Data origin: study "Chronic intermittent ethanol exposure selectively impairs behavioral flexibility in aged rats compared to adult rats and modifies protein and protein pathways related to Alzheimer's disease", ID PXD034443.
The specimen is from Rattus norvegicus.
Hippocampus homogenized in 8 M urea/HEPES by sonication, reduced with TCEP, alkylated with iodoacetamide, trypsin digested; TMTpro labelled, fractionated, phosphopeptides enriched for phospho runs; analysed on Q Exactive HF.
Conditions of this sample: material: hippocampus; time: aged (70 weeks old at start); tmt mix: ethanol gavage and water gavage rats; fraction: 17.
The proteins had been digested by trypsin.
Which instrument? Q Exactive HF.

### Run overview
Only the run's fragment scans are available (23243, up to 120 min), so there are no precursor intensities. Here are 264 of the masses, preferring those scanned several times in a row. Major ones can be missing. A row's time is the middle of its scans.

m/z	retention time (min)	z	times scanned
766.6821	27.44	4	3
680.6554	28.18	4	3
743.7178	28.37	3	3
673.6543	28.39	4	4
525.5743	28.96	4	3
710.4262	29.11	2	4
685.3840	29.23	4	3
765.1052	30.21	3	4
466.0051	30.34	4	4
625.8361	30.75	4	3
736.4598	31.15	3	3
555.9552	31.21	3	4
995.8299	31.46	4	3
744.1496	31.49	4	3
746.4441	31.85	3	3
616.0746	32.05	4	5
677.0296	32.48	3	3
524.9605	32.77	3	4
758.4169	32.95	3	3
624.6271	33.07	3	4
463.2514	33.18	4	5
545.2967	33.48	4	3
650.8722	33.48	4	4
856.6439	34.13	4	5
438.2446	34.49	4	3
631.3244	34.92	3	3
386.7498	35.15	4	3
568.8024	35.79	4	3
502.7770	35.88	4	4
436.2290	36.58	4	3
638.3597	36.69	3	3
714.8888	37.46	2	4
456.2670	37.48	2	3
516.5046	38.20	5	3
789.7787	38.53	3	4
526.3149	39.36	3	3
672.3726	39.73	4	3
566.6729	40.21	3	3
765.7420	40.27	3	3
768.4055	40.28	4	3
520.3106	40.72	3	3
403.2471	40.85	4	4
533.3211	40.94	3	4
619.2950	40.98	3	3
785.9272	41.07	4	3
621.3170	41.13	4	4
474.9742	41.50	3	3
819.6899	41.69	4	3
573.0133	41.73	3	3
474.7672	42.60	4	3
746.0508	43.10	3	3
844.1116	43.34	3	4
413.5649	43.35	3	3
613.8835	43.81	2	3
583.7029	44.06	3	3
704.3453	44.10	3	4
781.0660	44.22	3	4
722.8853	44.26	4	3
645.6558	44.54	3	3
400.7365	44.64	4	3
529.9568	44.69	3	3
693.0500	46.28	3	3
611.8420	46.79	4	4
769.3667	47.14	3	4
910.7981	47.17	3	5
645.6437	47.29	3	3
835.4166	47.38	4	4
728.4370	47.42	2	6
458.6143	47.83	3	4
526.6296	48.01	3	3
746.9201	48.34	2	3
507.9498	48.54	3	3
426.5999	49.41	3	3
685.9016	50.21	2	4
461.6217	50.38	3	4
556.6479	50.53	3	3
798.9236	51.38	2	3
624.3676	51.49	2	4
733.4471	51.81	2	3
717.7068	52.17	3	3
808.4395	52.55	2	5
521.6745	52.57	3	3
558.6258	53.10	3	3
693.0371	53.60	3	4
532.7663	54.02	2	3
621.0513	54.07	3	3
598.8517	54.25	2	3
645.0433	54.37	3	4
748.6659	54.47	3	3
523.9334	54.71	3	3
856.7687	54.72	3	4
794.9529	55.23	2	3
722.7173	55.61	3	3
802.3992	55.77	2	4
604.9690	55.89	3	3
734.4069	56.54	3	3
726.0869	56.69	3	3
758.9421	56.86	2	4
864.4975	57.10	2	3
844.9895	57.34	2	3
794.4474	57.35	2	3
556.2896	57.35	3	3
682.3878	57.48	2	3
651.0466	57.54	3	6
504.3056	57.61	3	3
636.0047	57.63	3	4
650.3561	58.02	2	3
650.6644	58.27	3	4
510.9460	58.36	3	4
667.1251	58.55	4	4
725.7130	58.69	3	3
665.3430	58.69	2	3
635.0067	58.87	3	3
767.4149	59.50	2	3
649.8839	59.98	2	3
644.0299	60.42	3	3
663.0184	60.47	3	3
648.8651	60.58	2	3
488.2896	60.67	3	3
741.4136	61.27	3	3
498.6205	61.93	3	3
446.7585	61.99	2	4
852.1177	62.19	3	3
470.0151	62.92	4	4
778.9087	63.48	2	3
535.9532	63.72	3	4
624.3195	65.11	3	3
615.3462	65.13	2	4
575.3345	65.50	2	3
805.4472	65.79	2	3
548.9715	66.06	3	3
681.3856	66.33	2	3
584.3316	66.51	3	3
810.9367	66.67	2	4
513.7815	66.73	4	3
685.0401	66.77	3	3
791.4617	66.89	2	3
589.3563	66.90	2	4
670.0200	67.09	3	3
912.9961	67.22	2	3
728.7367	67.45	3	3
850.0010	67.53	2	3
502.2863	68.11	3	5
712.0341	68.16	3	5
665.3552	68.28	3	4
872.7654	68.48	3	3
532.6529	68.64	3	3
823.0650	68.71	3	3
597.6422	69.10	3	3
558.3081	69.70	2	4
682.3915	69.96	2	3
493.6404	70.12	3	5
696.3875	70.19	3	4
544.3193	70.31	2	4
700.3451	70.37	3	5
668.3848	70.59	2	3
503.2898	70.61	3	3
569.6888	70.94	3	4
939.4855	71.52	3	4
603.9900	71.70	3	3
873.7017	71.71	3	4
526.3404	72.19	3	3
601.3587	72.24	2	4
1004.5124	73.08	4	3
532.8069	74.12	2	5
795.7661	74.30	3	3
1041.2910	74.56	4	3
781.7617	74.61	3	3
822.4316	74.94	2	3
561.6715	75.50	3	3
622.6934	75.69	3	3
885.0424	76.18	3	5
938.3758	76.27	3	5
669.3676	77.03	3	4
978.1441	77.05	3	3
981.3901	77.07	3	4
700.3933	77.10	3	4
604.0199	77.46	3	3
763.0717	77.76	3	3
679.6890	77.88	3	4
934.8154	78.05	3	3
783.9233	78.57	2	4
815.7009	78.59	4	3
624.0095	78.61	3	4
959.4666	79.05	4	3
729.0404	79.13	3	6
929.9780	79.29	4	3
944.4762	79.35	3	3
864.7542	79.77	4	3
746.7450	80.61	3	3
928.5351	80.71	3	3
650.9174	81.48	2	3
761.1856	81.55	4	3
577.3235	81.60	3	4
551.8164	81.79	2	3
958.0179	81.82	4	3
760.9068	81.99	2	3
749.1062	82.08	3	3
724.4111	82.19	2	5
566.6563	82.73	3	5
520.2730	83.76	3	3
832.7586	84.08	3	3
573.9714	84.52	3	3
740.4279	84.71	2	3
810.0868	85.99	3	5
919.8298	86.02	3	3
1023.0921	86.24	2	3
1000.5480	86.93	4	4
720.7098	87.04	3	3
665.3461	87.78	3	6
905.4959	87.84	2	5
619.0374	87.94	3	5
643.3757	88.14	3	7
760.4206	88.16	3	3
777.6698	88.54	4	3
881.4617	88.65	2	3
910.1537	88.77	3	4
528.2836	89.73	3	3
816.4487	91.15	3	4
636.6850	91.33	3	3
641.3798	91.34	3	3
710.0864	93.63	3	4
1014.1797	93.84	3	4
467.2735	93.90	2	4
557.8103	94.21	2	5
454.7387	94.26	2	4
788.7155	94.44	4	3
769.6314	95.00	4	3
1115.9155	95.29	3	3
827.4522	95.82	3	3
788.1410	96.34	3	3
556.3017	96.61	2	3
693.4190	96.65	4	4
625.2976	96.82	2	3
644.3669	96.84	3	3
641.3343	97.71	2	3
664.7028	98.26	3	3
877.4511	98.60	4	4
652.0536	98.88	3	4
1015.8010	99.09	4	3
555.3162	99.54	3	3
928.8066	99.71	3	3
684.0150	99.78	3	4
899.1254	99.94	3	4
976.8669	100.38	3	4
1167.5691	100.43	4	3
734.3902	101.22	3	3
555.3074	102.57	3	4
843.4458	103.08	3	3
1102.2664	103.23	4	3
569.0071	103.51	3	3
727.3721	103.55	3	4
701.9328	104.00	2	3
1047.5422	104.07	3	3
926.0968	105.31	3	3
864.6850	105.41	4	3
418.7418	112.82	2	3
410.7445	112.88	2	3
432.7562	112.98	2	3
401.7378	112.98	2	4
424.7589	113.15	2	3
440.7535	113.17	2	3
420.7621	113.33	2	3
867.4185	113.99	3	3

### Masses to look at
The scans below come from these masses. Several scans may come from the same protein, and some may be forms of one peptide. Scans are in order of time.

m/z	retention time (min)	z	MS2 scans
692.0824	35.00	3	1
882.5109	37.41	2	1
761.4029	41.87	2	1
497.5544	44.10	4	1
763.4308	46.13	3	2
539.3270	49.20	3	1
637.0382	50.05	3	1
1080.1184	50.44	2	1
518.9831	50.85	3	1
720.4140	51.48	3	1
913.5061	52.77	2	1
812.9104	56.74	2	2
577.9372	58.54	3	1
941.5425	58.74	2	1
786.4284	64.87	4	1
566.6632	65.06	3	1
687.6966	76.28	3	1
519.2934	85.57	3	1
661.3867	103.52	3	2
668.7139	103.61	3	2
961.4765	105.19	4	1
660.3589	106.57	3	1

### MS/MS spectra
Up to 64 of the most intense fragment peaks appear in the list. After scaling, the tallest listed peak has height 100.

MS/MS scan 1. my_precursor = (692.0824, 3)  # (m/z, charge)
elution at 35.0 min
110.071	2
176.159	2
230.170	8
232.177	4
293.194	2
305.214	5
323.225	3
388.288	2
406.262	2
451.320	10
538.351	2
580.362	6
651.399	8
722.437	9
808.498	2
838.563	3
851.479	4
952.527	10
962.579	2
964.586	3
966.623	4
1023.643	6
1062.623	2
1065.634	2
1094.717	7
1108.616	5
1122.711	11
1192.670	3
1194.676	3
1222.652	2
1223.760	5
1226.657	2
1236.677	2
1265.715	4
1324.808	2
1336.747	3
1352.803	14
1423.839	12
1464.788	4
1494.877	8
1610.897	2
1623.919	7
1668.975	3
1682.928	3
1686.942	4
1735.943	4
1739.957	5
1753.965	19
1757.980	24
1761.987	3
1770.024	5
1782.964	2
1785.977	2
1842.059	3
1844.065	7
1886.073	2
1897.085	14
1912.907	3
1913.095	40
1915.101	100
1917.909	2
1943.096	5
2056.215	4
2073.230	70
Best match: (tmtpro)-TK(tmtpro)QGVTEAAEK(tmtpro) [0.99]
Source protein: Beta-synuclein (Sncb, Q63754) (or a close relative)
Peak identities:
- cleaved tag, 305.214
- b1, 406.262
- y1, 451.320
- y2, 580.362
- y3, 651.399
- y4, 722.437
- b2, 838.563
- y5, 851.479
- y6, 952.527
- b3, 966.623
- b4, 1023.643
- a5, 1094.717
- y8, 1108.616
- b5, 1122.711
- b6, 1223.760
- y9, 1236.677
- a7, 1324.808
- b7, 1352.803
- b8, 1423.839
- b9, 1494.877
- b10, 1623.919
- y10, 1668.975

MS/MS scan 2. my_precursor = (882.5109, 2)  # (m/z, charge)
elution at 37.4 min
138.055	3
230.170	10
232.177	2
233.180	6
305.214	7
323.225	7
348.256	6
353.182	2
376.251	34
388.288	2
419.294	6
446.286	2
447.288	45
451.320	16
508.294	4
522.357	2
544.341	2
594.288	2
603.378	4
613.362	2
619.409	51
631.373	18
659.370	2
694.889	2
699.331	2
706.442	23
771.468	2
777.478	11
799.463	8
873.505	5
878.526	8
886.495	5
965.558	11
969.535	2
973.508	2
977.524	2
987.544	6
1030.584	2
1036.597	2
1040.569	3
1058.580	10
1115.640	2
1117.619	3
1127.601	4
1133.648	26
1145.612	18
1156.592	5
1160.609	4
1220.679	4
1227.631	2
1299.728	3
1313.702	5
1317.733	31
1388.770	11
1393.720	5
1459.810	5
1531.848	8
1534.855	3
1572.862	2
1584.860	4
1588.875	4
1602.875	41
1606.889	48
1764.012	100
Best match: (tmtpro)-AAPSPASTASPAK(tmtpro) [0.99]
Source protein: Clathrin coat assembly protein AP180 (Snap91, Q05140)
Peak identities:
- cleaved tag, 305.214
- a1, 348.256
- internal APSP, 353.182
- b1, 376.251
- a2, 419.294
- b2, 447.288
- y1, 451.320
- y2, 522.357
- b3, 544.341
- a4, 603.378
- b4-H2O, 613.362
- y3, 619.409
- b4, 631.373
- y11++, 659.370
- y12++, 694.889
- y4, 706.442
- a6, 771.468
- y5, 777.478
- b6, 799.463
- p-H2O++, 873.505
- y6, 878.526
- b7, 886.495
- y7, 965.558
- b8-H2O, 969.535
- b8, 987.544
- a9, 1030.584
- y8, 1036.597
- b9-H2O, 1040.569
- b9, 1058.580
- y9-H2O, 1115.640
- a10, 1117.619
- b10-H2O, 1127.601
- y9, 1133.648
- b10, 1145.612
- y10, 1220.679
- y11-H2O, 1299.728
- b12, 1313.702
- y11, 1317.733
- y12, 1388.770
- p, 1764.012

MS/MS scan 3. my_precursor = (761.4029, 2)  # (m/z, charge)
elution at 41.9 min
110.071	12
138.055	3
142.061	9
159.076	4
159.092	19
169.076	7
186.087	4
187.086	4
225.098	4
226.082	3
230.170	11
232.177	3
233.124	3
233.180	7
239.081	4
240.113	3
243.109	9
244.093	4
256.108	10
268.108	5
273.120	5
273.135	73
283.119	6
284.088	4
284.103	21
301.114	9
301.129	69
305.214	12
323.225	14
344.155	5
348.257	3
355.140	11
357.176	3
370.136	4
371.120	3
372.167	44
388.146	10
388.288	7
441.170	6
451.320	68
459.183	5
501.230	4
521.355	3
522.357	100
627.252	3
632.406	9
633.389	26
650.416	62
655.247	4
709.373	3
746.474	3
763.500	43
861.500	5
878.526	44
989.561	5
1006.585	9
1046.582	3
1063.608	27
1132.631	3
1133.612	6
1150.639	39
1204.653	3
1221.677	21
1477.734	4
Best match: NWASGQDLQAK(tmtpro) [0.99]
Source protein: NADH dehydrogenase [ubiquinone] 1 alpha subcomplex subunit 7 (Ndufa7, F7FE81)
Peak identities:
- internal AS, 159.076
- immonium W, 159.092
- internal GQ, 186.087
- internal QD, 244.093
- internal SGQ, 273.120
- a2, 273.135
- b2-H2O, 283.119
- b2-NH3, 284.103
- internal GQD, 301.114
- b2, 301.129
- cleaved tag, 305.214
- internal ASGQ, 344.155
- b3-NH3, 355.140
- internal QDL, 357.176
- b3, 372.167
- internal SGQD, 388.146
- y1, 451.320
- y2, 522.357
- b6-NH3, 627.252
- y3-H2O, 632.406
- y3-NH3, 633.389
- y3, 650.416
- y4-NH3, 746.474
- y4, 763.500
- y5-NH3, 861.500
- y5, 878.526
- y6-NH3, 989.561
- y6, 1006.585
- y7-NH3, 1046.582
- y7, 1063.608
- y8-H2O, 1132.631
- y8-NH3, 1133.612
- y8, 1150.639
- y9-NH3, 1204.653
- y9, 1221.677

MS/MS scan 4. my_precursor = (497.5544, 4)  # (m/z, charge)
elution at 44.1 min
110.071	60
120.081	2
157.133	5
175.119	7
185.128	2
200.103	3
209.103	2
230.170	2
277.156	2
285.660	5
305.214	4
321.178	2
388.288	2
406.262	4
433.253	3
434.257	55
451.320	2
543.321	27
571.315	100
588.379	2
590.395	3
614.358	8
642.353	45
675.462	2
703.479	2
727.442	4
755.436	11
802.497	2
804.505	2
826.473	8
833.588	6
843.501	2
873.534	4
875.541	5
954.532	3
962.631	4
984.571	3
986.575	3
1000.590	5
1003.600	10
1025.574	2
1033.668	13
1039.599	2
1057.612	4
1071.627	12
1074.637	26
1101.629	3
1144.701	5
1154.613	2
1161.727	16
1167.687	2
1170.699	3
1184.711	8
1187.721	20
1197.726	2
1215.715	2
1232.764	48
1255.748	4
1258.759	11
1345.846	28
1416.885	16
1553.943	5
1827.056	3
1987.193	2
Best match: (tmtpro)-EHALAQAELLK(tmtpro)R [0.99]
Source protein: Secretory carrier-associated membrane protein 1 (Scamp1, P56603)
Peak identities:
- immonium H, 110.071
- internal AL-CO, 157.133
- y1, 175.119
- internal AL, 185.128
- internal AQ, 200.103
- internal HA, 209.103
- b2-H2O++, 277.156
- cleaved tag, 305.214
- a1, 406.262
- b1, 434.257
- a2, 543.321
- b2, 571.315
- y2-NH3, 590.395
- a3, 614.358
- b3, 642.353
- y3-NH3, 703.479
- a4, 727.442
- b4, 755.436
- b5, 826.473
- y4, 833.588
- b6, 954.532
- y5, 962.631
- b7, 1025.574
- y6, 1033.668
- y7-NH3, 1144.701
- b8, 1154.613
- y7, 1161.727
- y8, 1232.764
- y9, 1345.846
- y10, 1416.885
- y11, 1553.943
- p, 1987.193

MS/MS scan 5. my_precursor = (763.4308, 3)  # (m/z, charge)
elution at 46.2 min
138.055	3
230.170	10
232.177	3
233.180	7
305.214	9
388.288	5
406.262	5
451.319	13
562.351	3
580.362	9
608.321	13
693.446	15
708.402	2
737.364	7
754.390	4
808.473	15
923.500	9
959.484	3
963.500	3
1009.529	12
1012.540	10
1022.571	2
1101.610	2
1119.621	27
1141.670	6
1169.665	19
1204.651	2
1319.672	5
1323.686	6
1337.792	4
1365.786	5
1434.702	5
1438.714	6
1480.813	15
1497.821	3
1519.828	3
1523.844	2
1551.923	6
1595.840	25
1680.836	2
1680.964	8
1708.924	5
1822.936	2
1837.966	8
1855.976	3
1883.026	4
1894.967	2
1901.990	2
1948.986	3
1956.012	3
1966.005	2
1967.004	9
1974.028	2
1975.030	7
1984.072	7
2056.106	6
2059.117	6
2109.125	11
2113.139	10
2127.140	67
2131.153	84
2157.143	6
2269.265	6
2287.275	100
Best match: (tmtpro)-TSDEK(tmtpro)PVDDIEK(tmtpro) [0.99]
Source protein: Large ribosomal subunit protein uL1m (Mrpl1, D3ZFE9)
Peak identities:
- cleaved tag, 305.214
- b1, 406.262
- y1, 451.319
- y2-H2O, 562.351
- y2, 580.362
- b3, 608.321
- y3, 693.446
- b4, 737.364
- y4, 808.473
- y5, 923.500
- y6, 1022.571
- y7-H2O, 1101.610
- y7, 1119.621
- a5, 1141.670
- b5, 1169.665
- a7, 1337.792
- b7, 1365.786
- b8, 1480.813
- y8, 1551.923
- b9, 1595.840
- y9, 1680.964
- b10, 1708.924
- b11, 1837.966
- y11, 1883.026

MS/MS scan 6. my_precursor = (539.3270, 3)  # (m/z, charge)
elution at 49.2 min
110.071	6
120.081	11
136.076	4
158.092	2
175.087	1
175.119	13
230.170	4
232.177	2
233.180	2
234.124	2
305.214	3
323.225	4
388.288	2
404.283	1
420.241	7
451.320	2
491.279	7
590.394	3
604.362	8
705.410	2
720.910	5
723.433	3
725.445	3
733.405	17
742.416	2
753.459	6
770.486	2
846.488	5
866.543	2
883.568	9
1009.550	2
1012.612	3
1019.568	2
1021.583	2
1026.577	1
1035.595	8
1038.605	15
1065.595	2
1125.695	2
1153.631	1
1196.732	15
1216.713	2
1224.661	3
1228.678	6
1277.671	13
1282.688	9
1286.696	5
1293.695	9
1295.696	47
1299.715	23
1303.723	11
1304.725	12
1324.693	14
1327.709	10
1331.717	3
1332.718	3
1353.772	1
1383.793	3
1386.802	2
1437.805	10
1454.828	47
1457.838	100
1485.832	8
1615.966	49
Best match: (tmtpro)-DALEIYK(tmtpro)R [0.98]
Source protein: Clathrin coat assembly protein AP180 (Snap91, Q05140)
Peak identities:
- immonium Y, 136.076
- y1-NH3, 158.092
- y1, 175.119
- cleaved tag, 305.214
- b1, 420.241
- b2, 491.279
- y2-NH3, 590.394
- b3, 604.362
- a4, 705.410
- b4, 733.405
- y3-NH3, 753.459
- y3, 770.486
- b5, 846.488
- y4-NH3, 866.543
- y4, 883.568
- b6, 1009.550
- y5, 1012.612
- y6, 1125.695
- y7, 1196.732
- p, 1615.966

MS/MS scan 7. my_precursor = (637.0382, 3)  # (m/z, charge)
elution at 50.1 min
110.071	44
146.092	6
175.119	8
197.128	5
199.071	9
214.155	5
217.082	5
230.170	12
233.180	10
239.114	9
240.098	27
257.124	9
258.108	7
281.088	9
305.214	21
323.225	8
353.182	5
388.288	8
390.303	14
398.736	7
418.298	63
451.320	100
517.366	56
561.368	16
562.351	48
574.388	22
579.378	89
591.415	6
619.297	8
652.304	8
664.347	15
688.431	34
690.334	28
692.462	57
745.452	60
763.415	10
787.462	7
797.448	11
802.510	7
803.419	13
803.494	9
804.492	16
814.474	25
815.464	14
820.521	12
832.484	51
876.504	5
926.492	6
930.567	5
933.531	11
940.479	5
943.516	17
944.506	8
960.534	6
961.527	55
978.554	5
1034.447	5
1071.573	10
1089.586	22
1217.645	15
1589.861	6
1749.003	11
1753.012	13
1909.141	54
Best match: (tmtpro)-IVGNGSEQQLQK(tmtpro) [0.99]
Source protein: RAB GTPase activating protein 1 (Rabgap1, D3ZX42)
Peak identities:
- internal SE-H2O, 199.071
- internal SE, 217.082
- internal EQ-H2O, 240.098
- internal QQ, 257.124
- internal EQ, 258.108
- cleaved tag, 305.214
- a1, 390.303
- b1, 418.298
- y1, 451.320
- b2, 517.366
- y2-H2O, 561.368
- y2-NH3, 562.351
- b3, 574.388
- y2, 579.378
- b4, 688.431
- y3, 692.462
- b5, 745.452
- y4-H2O, 802.510
- y4-NH3, 803.494
- a6, 804.492
- b6-H2O, 814.474
- b6-NH3, 815.464
- y4, 820.521
- b6, 832.484
- a7, 933.531
- b7-H2O, 943.516
- b7-NH3, 944.506
- b7, 961.527
- b8-H2O, 1071.573
- b8, 1089.586
- b9, 1217.645
Likely interfering peptide: (tmtpro)-TEEVINMHTFNDR [z=3] - y1 175.119, y5 652.304, b3 664.347, b4 763.415, b5 876.504, y8 1034.447

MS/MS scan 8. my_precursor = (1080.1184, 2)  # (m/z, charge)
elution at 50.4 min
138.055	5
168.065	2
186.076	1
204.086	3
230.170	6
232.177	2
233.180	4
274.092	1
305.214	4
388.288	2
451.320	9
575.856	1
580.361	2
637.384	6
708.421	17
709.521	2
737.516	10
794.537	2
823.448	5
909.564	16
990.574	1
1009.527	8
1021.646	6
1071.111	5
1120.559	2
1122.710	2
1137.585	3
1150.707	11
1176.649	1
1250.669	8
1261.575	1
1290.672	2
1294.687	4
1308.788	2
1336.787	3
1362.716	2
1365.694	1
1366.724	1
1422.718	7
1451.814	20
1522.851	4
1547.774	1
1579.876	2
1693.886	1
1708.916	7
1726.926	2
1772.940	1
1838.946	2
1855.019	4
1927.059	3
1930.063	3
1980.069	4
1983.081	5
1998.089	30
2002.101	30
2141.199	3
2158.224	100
Best match: (tmtpro)-K(tmtpro)GDLQWN(deam)AGEK(tmtpro) [0.99]
Source protein: Clathrin coat assembly protein AP180 (Snap91, Q05140)
Peak identities:
- cleaved tag, 305.214
- y1, 451.320
- b5++, 575.856
- y2, 580.361
- y3, 637.384
- y4, 708.421
- a1, 709.521
- b1, 737.516
- b2, 794.537
- y5, 823.448
- b3, 909.564
- y6, 1009.527
- p-H2O++, 1071.111
- y7-NH3, 1120.559
- a5, 1122.710
- y7, 1137.585
- b5, 1150.707
- y8, 1250.669
- a6, 1308.788
- b6, 1336.787
- y9, 1365.694
- y10, 1422.718
- b7, 1451.814
- b8, 1522.851
- b9, 1579.876
- b10, 1708.916

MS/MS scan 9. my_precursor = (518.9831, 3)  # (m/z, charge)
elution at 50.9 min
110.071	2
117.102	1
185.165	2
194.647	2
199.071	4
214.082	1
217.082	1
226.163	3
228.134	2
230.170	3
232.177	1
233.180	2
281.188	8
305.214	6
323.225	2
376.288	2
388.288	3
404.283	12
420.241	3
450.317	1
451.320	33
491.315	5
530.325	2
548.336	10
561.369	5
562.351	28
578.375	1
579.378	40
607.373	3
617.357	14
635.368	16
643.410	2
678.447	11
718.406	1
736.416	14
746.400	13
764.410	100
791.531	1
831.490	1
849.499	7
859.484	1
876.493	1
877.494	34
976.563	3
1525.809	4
Best match: (tmtpro)-VSGSELVQK(tmtpro) [0.99]
Source protein: 26S proteasome regulatory subunit 8 (Psmc5, P62198)
Peak identities:
- internal SE-H2O, 199.071
- internal SE, 217.082
- y1++, 226.163
- internal VQ, 228.134
- cleaved tag, 305.214
- a1, 376.288
- b1, 404.283
- y1, 451.320
- b2, 491.315
- b3-H2O, 530.325
- b3, 548.336
- y2-H2O, 561.369
- y2-NH3, 562.351
- y2, 579.378
- a4, 607.373
- b4-H2O, 617.357
- b4, 635.368
- y3, 678.447
- a5, 736.416
- b5-H2O, 746.400
- b5, 764.410
- y4, 791.531
- a6, 849.499
- b6-H2O, 859.484
- b6, 877.494
- b7, 976.563

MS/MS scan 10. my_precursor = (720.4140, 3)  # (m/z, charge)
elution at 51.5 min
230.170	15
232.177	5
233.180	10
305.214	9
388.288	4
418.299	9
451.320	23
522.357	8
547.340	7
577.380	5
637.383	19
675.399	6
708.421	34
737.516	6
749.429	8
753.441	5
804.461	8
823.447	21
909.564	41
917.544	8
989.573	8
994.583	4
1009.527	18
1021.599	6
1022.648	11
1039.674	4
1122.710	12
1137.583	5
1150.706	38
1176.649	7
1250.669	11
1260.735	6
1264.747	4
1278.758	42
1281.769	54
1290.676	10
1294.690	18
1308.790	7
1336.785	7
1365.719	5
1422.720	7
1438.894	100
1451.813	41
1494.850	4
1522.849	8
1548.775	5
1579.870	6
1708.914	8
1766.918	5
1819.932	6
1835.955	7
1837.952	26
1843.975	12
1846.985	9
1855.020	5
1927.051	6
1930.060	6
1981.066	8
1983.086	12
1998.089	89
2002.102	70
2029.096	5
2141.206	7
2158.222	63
The same neutral mass as scan 8, in a different charge state. The peaks in common include that scan's y1, y3, y4, y5, y6, y7, y8 and y10.
Best match: (tmtpro)-K(tmtpro)GDLQWN(deam)AGEK(tmtpro) [0.99]
Source protein: Clathrin coat assembly protein AP180 (Snap91, Q05140)
Peak identities:
- cleaved tag, 305.214
- y1, 451.320
- y3, 637.383
- y4, 708.421
- b1, 737.516
- y5, 823.447
- b3, 909.564
- y6, 1009.527
- b4, 1022.648
- a5, 1122.710
- y7, 1137.583
- b5, 1150.706
- y8, 1250.669
- a6, 1308.790
- b6, 1336.785
- y10, 1422.720
- b7, 1451.813
- a8, 1494.850
- b8, 1522.849
- b9, 1579.870
- b10, 1708.914

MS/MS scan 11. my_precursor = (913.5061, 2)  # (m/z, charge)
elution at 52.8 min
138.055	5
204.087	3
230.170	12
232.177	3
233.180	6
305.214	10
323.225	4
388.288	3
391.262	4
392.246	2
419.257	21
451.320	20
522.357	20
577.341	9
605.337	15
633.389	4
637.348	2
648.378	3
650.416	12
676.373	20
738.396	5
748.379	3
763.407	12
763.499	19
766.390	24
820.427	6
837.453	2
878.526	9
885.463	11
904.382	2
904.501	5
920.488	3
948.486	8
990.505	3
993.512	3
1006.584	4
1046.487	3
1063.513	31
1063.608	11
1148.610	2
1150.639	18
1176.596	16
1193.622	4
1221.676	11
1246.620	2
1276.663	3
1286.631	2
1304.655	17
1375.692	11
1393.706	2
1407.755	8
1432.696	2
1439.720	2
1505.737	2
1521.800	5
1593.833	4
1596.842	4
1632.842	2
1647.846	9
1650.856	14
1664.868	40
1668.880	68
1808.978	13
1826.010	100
Compared with scan 3, this peptide measures about 304.21 Da heavier. Recurring here: that scan's y2, y3, y4, y5, y6, y7, y8 and y9. Shifted by that mass: that scan's b2 to 605.337, b3 to 676.373.
Best match: (tmtpro)-NWASGQDLQAK(tmtpro) [0.99]
Source protein: NADH dehydrogenase [ubiquinone] 1 alpha subcomplex subunit 7 (Ndufa7, F7FE81)
Peak identities:
- cleaved tag, 305.214
- a1, 391.262
- b1, 419.257
- y1, 451.320
- y2, 522.357
- a2, 577.341
- b2, 605.337
- y3-NH3, 633.389
- a3, 648.378
- y3, 650.416
- b3, 676.373
- b4, 763.407
- y4, 763.499
- b5, 820.427
- y5, 878.526
- p-H2O++, 904.501
- a6, 920.488
- b6, 948.486
- y6, 1006.584
- b7-NH3, 1046.487
- b7, 1063.513
- y7, 1063.608
- y8, 1150.639
- b8, 1176.596
- y9, 1221.676
- a9, 1276.663
- b9, 1304.655
- b10, 1375.692
- y10, 1407.755
- p, 1826.010

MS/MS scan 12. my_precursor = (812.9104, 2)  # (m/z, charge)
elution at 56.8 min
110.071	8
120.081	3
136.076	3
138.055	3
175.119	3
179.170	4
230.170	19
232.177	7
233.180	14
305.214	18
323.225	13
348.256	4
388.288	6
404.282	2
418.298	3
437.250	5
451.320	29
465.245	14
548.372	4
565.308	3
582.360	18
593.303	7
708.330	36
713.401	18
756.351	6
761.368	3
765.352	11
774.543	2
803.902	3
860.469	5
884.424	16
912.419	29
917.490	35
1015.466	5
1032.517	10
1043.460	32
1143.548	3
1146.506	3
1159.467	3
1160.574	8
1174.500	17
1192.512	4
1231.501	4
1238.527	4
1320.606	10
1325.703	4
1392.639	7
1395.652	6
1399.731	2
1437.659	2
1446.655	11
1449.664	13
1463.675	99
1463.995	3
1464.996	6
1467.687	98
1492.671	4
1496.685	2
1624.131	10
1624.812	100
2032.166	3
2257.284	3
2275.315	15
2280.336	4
Best match: (tmtpro)-C(cam)QDGFMMK(tmtpro) [0.99]
Source protein: Complement component receptor 1-like protein (Cr1l, Q63135)
Peak identities:
- immonium F, 120.081
- cleaved tag, 305.214
- a1, 437.250
- y1, 451.320
- b1, 465.245
- a2, 565.308
- y2, 582.360
- b2, 593.303
- b3, 708.330
- y3, 713.401
- b4, 765.352
- p-H2O++, 803.902
- y4, 860.469
- a5, 884.424
- b5, 912.419
- y5, 917.490
- a6, 1015.466
- y6, 1032.517
- b6, 1043.460
- y7-NH3, 1143.548
- a7, 1146.506
- y7, 1160.574
- b7, 1174.500
- p, 1624.812

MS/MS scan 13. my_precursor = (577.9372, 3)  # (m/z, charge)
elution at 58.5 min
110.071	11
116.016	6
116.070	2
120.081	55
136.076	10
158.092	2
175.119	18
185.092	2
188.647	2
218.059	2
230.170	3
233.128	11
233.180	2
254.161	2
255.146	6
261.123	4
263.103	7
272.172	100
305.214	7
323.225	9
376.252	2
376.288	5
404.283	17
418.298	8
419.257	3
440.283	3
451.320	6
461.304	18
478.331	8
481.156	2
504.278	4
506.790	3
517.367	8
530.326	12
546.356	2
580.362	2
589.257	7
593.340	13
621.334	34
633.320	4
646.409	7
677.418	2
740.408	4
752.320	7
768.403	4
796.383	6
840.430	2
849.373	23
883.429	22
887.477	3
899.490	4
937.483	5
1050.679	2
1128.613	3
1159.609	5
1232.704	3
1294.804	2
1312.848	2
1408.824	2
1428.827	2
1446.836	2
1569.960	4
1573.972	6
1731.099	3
Best match: (tmtpro)-VGC(cam)FDPYSDDPR [0.99]
Source protein: Lethal(2) giant larvae protein homolog 1 (Llgl1, G3V6I1)
Peak identities:
- immonium F, 120.081
- immonium Y, 136.076
- y1-NH3, 158.092
- y1, 175.119
- internal GC(cam), 218.059
- internal PY-CO, 233.128
- y2-H2O, 254.161
- y2-NH3, 255.146
- internal PY, 261.123
- internal FD, 263.103
- y2, 272.172
- cleaved tag, 305.214
- a1, 376.288
- b1, 404.283
- b2, 461.304
- internal YSDD, 481.156
- y5, 589.257
- a3, 593.340
- b3, 621.334
- a4, 740.408
- y6, 752.320
- b4, 768.403
- y7, 849.373
- b5, 883.429

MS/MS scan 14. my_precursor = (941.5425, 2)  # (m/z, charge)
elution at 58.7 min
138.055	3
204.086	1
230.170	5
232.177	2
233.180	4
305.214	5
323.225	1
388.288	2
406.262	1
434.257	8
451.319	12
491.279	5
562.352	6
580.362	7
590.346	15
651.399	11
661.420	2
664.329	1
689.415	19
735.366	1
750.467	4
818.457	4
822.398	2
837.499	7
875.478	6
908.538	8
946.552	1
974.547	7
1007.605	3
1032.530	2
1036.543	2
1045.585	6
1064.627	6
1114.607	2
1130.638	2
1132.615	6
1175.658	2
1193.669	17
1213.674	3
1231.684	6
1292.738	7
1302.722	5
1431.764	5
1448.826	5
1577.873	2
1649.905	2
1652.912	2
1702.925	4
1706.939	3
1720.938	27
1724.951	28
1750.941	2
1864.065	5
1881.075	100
Best match: (tmtpro)-EGVVQ(deam)GVASVAEK(tmtpro) [0.99]
Source protein: Beta-synuclein (Sncb, Q63754)
Peak identities:
- cleaved tag, 305.214
- a1, 406.262
- b1, 434.257
- y1, 451.319
- b2, 491.279
- a3, 562.352
- y2, 580.362
- b3, 590.346
- y3, 651.399
- a4, 661.420
- b4, 689.415
- y4, 750.467
- b5, 818.457
- y5, 837.499
- b6, 875.478
- y6, 908.538
- a7, 946.552
- b7, 974.547
- y7, 1007.605
- b8, 1045.585
- y8, 1064.627
- b9-H2O, 1114.607
- b9, 1132.615
- y9-H2O, 1175.658
- y9, 1193.669
- b10-H2O, 1213.674
- b10, 1231.684
- y10, 1292.738
- b11, 1302.722
- b12, 1431.764
- y12, 1448.826

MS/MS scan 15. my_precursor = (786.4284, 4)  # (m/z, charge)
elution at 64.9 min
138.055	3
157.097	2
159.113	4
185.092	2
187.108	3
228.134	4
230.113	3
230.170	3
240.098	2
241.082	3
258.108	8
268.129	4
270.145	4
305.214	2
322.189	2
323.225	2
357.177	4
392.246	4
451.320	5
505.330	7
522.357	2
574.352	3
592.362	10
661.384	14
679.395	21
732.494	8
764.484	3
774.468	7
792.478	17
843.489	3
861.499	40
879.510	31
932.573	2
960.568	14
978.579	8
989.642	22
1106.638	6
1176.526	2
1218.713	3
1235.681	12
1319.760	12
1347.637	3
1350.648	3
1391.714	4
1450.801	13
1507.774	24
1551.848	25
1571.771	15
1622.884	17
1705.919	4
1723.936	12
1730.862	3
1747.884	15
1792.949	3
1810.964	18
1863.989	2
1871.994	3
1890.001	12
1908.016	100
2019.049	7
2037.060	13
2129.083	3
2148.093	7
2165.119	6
Best match: (tmtpro)-SISSLSVQEPSTATMTNDTRPLAK(tmtpro) [0.99]
Source protein: Similar to human chromosome 1 open reading frame 198 (C19h1orf198, D3ZY47)
Peak identities:
- internal PS-CO, 157.097
- internal SV-CO, 159.113
- internal PS, 185.092
- internal SV, 187.108
- internal VQ, 228.134
- internal QE-CO, 230.113
- internal QE-H2O, 240.098
- internal QE, 258.108
- cleaved tag, 305.214
- internal VQE, 357.177
- b1, 392.246
- y1, 451.320
- b2, 505.330
- y2, 522.357
- b3-H2O, 574.352
- b3, 592.362
- b4-H2O, 661.384
- b4, 679.395
- y4, 732.494
- a5, 764.484
- b5-H2O, 774.468
- b5, 792.478
- b6-H2O, 861.499
- b6, 879.510
- b7-H2O, 960.568
- b7, 978.579
- y6, 989.642
- b8, 1106.638
- y8, 1218.713
- b9, 1235.681
- y9, 1319.760
- y10, 1450.801
- y11, 1551.848
- y12, 1622.884
- y13-H2O, 1705.919
- y13, 1723.936
- y14-H2O, 1792.949
- y14, 1810.964
- y15-H2O, 1890.001
- y15, 1908.016
- y16-H2O, 2019.049
- y16, 2037.060
- y17-NH3, 2148.093
- y17, 2165.119

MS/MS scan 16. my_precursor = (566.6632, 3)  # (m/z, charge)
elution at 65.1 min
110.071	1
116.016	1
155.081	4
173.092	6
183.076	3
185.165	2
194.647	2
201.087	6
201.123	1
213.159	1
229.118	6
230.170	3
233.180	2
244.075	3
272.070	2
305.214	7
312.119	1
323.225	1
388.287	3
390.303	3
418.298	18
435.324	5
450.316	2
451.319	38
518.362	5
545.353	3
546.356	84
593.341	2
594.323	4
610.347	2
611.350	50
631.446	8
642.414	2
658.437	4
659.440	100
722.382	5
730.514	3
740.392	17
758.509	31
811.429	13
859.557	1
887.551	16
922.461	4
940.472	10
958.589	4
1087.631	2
Best match: (tmtpro)-LQLVEAEC(cam)K(tmtpro) [0.99]
Source protein: RAB GTPase activating protein 1 (Rabgap1, D3ZX42)
Peak identities:
- internal EA-CO, 173.092
- internal EA-H2O, 183.076
- internal LV-CO, 185.165
- internal EA, 201.087
- internal VE-CO, 201.123
- internal LV, 213.159
- internal VE, 229.118
- cleaved tag, 305.214
- a1, 390.303
- b1, 418.298
- y1, 451.319
- a2, 518.362
- b2, 546.356
- y2-H2O, 593.341
- y2-NH3, 594.323
- y2, 611.350
- a3, 631.446
- b3-NH3, 642.414
- b3, 659.440
- y3-H2O, 722.382
- a4, 730.514
- y3, 740.392
- b4, 758.509
- y4, 811.429
- a5, 859.557
- b5, 887.551
- y5-H2O, 922.461
- y5, 940.472
- b6, 958.589
- b7, 1087.631

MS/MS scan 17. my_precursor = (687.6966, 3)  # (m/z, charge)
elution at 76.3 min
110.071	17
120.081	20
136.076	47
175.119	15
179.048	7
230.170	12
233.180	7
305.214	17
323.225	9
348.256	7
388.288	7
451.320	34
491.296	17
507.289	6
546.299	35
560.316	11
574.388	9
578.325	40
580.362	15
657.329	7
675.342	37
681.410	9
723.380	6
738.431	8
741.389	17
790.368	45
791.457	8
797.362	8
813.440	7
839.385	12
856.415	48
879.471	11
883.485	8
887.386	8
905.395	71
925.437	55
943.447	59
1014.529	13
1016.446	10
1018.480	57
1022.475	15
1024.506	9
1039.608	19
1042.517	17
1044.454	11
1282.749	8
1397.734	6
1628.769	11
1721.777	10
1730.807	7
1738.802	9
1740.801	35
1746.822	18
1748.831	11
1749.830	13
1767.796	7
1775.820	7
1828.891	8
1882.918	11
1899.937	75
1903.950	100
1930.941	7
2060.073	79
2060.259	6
Best match: none found

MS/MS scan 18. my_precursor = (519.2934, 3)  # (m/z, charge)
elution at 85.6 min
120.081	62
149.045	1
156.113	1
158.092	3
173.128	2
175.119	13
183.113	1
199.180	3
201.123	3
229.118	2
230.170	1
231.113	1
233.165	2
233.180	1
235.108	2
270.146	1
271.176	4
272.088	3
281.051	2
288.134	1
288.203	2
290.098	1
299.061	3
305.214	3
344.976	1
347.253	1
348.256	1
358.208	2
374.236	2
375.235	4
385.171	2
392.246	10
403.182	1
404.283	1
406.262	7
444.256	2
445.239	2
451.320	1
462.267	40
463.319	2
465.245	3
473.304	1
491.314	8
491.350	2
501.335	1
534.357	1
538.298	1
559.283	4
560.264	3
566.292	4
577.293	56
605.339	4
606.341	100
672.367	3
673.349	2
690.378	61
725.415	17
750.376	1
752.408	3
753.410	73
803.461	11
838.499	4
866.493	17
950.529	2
Best match: (tmtpro)-SVDFLLDSSLR [0.99]
Source protein: Mitochondrial fission process protein 1 (Mtfp1, A0ABK0M5K9)
Peak identities:
- immonium F, 120.081
- y1-NH3, 158.092
- internal SL-CO, 173.128
- y1, 175.119
- internal SL-H2O, 183.113
- internal SL, 201.123
- internal LD, 229.118
- y2-NH3, 271.176
- internal DSS-H2O, 272.088
- y2, 288.203
- internal DSS, 290.098
- cleaved tag, 305.214
- y3-NH3, 358.208
- y3, 375.235
- b1, 392.246
- internal LDSS, 403.182
- y4-H2O, 444.256
- y4-NH3, 445.239
- y4, 462.267
- a2, 463.319
- b2-H2O, 473.304
- b2, 491.314
- y5-H2O, 559.283
- y5-NH3, 560.264
- y5, 577.293
- b3, 606.341
- y6-H2O, 672.367
- y6-NH3, 673.349
- y6, 690.378
- a4, 725.415
- b4, 753.410
- y7, 803.461
- a5, 838.499
- b5, 866.493
- y8, 950.529

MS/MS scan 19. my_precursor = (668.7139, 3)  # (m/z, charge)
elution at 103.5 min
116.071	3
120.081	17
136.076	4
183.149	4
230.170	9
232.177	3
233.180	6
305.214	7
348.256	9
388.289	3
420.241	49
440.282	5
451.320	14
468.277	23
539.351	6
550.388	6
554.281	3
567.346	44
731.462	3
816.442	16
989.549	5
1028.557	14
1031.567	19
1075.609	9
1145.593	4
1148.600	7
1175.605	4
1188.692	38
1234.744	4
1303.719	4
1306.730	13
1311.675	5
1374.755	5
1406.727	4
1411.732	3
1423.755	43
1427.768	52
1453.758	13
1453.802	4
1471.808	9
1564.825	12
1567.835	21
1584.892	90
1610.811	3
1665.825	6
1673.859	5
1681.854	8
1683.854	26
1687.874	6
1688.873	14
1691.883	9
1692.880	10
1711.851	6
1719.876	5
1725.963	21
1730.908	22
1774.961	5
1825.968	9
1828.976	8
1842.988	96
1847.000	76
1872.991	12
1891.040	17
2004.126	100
Best match: (tmtpro)-DPLADLNIK(tmtpro)DFL plus a sodium ion in place of a proton (+21.982 Da), site not determined [0.90]
Source protein: Clathrin coat assembly protein AP180 (Snap91, Q05140)
Peak identities:
- immonium F, 120.081
- cleaved tag, 305.214
- b1, 420.241
- b5, 816.442
- y6, 1075.609
- y7, 1188.692
- y8, 1303.719
- y9, 1374.755
- y11, 1584.892
- b10, 1725.963
- p, 2004.126

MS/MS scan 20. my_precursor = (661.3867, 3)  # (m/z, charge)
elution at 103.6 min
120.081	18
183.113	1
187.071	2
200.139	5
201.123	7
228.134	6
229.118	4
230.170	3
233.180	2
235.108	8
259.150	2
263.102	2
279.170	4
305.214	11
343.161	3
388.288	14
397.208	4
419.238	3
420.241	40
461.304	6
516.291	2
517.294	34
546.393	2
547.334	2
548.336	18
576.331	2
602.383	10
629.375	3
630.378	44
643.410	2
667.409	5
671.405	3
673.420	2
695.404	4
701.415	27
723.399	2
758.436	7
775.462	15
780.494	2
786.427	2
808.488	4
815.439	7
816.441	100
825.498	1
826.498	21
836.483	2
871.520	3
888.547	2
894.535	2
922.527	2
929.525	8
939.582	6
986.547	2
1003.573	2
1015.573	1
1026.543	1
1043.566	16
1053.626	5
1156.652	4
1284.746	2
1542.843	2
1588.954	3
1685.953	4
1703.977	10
Relative to scan 19, the neutral mass is about 21.98 Da lighter. The peaks in common include scan 19's b1 and b5. Shifted by that mass: that scan's b10 to 1703.977, y6 to 1053.626.
Best match: (tmtpro)-DPLADLNIK(tmtpro)DFL [0.99]
Source protein: Clathrin coat assembly protein AP180 (Snap91, Q05140)
Peak identities:
- immonium F, 120.081
- internal AD, 187.071
- internal LN-CO, 200.139
- internal DL-CO, 201.123
- internal LN, 228.134
- internal DL, 229.118
- internal DF-CO, 235.108
- internal DF, 263.102
- y2, 279.170
- cleaved tag, 305.214
- internal DLN, 343.161
- internal PLAD, 397.208
- b1, 420.241
- b2, 517.294
- internal IK(tmtpro), 546.393
- internal K(tmtpro)D, 548.336
- a3, 602.383
- b3, 630.378
- a4, 673.420
- internal K(tmtpro)DF, 695.404
- b4, 701.415
- internal NIK(tmtpro)D, 775.462
- y4-H2O, 808.488
- b5, 816.441
- y4, 826.498
- b6, 929.525
- y5, 939.582
- a7, 1015.573
- b7-NH3, 1026.543
- b7, 1043.566
- y6, 1053.626
- b8, 1156.652
- b9, 1588.954
- b10, 1703.977

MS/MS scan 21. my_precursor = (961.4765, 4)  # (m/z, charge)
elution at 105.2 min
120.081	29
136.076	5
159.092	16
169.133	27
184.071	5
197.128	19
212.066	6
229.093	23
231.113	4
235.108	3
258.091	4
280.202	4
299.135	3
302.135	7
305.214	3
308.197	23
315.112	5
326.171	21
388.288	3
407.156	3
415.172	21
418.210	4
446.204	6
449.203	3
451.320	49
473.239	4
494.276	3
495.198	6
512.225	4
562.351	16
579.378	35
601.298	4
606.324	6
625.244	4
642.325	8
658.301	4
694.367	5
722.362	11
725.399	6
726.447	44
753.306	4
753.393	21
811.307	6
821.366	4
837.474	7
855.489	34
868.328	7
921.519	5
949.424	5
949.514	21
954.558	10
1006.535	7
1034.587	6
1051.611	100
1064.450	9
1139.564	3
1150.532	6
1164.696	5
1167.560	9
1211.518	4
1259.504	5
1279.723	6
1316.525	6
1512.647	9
Best match: NNWPPLPSNFPVGPC(cam)FYQDFSVDIPVEFQK(tmtpro) [0.90]
Source protein: Secretory carrier-associated membrane protein 1 (Scamp1, P56603)
Peak identities:
- immonium F, 120.081
- immonium Y, 136.076
- immonium W, 159.092
- internal PV-CO, 169.133
- internal PV, 197.128
- b2-NH3, 212.066
- b2, 229.093
- internal FS, 235.108
- internal PC(cam), 258.091
- internal PSN, 299.135
- internal SVD, 302.135
- cleaved tag, 305.214
- internal PPL, 308.197
- internal GPC(cam), 315.112
- internal DIP, 326.171
- internal YQD, 407.156
- b3, 415.172
- internal PSNF, 446.204
- internal DFSV, 449.203
- y1, 451.320
- internal PVEF, 473.239
- internal WPPL, 494.276
- b4-NH3, 495.198
- b4, 512.225
- y2-NH3, 562.351
- y2, 579.378
- internal PVEFQ, 601.298
- internal PPLPSN, 606.324
- internal PSNFPV, 642.325
- internal PVGPC(cam)F, 658.301
- a6, 694.367
- b6, 722.362
- y3, 726.447
- internal PC(cam)FYQD, 811.307
- y4-H2O, 837.474
- y4, 855.489
- y5, 954.558
- y6-NH3, 1034.587
- y6, 1051.611
- a10, 1139.564
- b10-NH3, 1150.532
- y7, 1164.696
- b10, 1167.560
- y8, 1279.723

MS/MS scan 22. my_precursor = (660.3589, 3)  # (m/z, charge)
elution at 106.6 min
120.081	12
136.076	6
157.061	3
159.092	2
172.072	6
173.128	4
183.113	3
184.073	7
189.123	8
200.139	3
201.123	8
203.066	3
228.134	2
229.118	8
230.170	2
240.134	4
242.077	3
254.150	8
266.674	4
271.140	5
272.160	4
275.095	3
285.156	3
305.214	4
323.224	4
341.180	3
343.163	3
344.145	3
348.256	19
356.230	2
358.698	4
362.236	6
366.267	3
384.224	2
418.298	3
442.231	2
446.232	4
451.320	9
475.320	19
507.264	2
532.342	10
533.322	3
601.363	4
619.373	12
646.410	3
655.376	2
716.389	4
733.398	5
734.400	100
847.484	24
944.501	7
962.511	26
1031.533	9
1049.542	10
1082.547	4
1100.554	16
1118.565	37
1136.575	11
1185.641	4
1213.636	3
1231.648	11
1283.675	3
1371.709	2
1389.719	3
Best match: (tmtpro)-GLGSDLDSSLASLVGNLG [0.99]
Source protein: Clathrin coat assembly protein AP180 (Snap91, Q05140)
Peak identities:
- internal GN, 172.072
- internal SL-CO, 173.128
- internal SL-H2O, 183.113
- y2, 189.123
- internal NL-CO, 200.139
- internal SL, 201.123
- internal SD, 203.066
- internal NL, 228.134
- internal DL, 229.118
- internal SLA-H2O, 254.150
- internal VGN, 271.140
- internal SLA, 272.160
- y3-H2O, 285.156
- cleaved tag, 305.214
- y4-NH3, 343.163
- internal DLD, 344.145
- b1, 362.236
- internal LVGN, 384.224
- y5-NH3, 442.231
- b2, 475.320
- b3, 532.342
- b4-H2O, 601.363
- b4, 619.373
- b5-H2O, 716.389
- b5, 734.400
- b6, 847.484
- b7-H2O, 944.501
- b7, 962.511
- b8-H2O, 1031.533
- b8, 1049.542
- b9-H2O, 1118.565
- b9, 1136.575
- b10-H2O, 1231.648
- b12-H2O, 1389.719

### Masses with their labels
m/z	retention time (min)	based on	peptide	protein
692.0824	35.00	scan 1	(tmtpro)-TK(tmtpro)QGVTEAAEK(tmtpro)	Sncb (or a close relative)
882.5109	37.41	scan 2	(tmtpro)-AAPSPASTASPAK(tmtpro)	Snap91
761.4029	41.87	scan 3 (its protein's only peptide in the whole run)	NWASGQDLQAK(tmtpro)	Ndufa7 (rests on one peptide)
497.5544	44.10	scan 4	(tmtpro)-EHALAQAELLK(tmtpro)R	Scamp1
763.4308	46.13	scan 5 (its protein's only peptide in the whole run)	(tmtpro)-TSDEK(tmtpro)PVDDIEK(tmtpro)	Mrpl1 (rests on one peptide)
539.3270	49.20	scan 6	(tmtpro)-DALEIYK(tmtpro)R	Snap91
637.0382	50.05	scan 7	(tmtpro)-IVGNGSEQQLQK(tmtpro)	Rabgap1
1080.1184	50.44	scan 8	(tmtpro)-K(tmtpro)GDLQWN(deam)AGEK(tmtpro)	Snap91
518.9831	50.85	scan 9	(tmtpro)-VSGSELVQK(tmtpro)	Psmc5
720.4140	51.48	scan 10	(tmtpro)-K(tmtpro)GDLQWN(deam)AGEK(tmtpro)	Snap91
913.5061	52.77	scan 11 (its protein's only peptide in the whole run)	(tmtpro)-NWASGQDLQAK(tmtpro)	Ndufa7 (rests on one peptide)
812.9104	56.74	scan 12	(tmtpro)-C(cam)QDGFMMK(tmtpro)	Cr1l
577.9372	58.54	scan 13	(tmtpro)-VGC(cam)FDPYSDDPR	Llgl1
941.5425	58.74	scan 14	(tmtpro)-EGVVQ(deam)GVASVAEK(tmtpro)	Sncb
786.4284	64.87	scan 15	(tmtpro)-SISSLSVQEPSTATMTNDTRPLAK(tmtpro)	C19h1orf198
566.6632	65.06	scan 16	(tmtpro)-LQLVEAEC(cam)K(tmtpro)	Rabgap1
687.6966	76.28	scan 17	unknown	-
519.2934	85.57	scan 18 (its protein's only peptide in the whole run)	(tmtpro)-SVDFLLDSSLR	Mtfp1 (rests on one peptide)
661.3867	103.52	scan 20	(tmtpro)-DPLADLNIK(tmtpro)DFL	Snap91
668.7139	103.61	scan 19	(tmtpro)-DPLADLNIK(tmtpro)DFL with a sodium ion in place of a proton (+21.982 Da); the site is not settled	Snap91
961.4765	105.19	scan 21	NNWPPLPSNFPVGPC(cam)FYQDFSVDIPVEFQK(tmtpro)	Scamp1
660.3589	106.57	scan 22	(tmtpro)-GLGSDLDSSLASLVGNLG	Snap91

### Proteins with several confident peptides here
- Scans 1 and 14: 2 peptides of Beta-synuclein (Sncb, Q63754). These scans cover residues 22-32 and 46-58 of its 137 residues. 1 of the peptides could also come from a close relative.
- Scans 2, 6, 8, 10, 19, 20 and 22: 5 peptides of Clathrin coat assembly protein AP180 (Snap91, Q05140). These scans cover residues 232-239, 637-649, 764-781, 789-799 and 904-915 of its 915 residues.
- Scans 4 and 21: 2 peptides of Secretory carrier-associated membrane protein 1 (Scamp1, P56603). These scans cover residues 79-90 and 118-147 of its 338 residues.
- Scans 7 and 16: 2 peptides of RAB GTPase activating protein 1 (Rabgap1, D3ZX42). These scans cover residues 51-62 and 1015-1023 of its 1065 residues.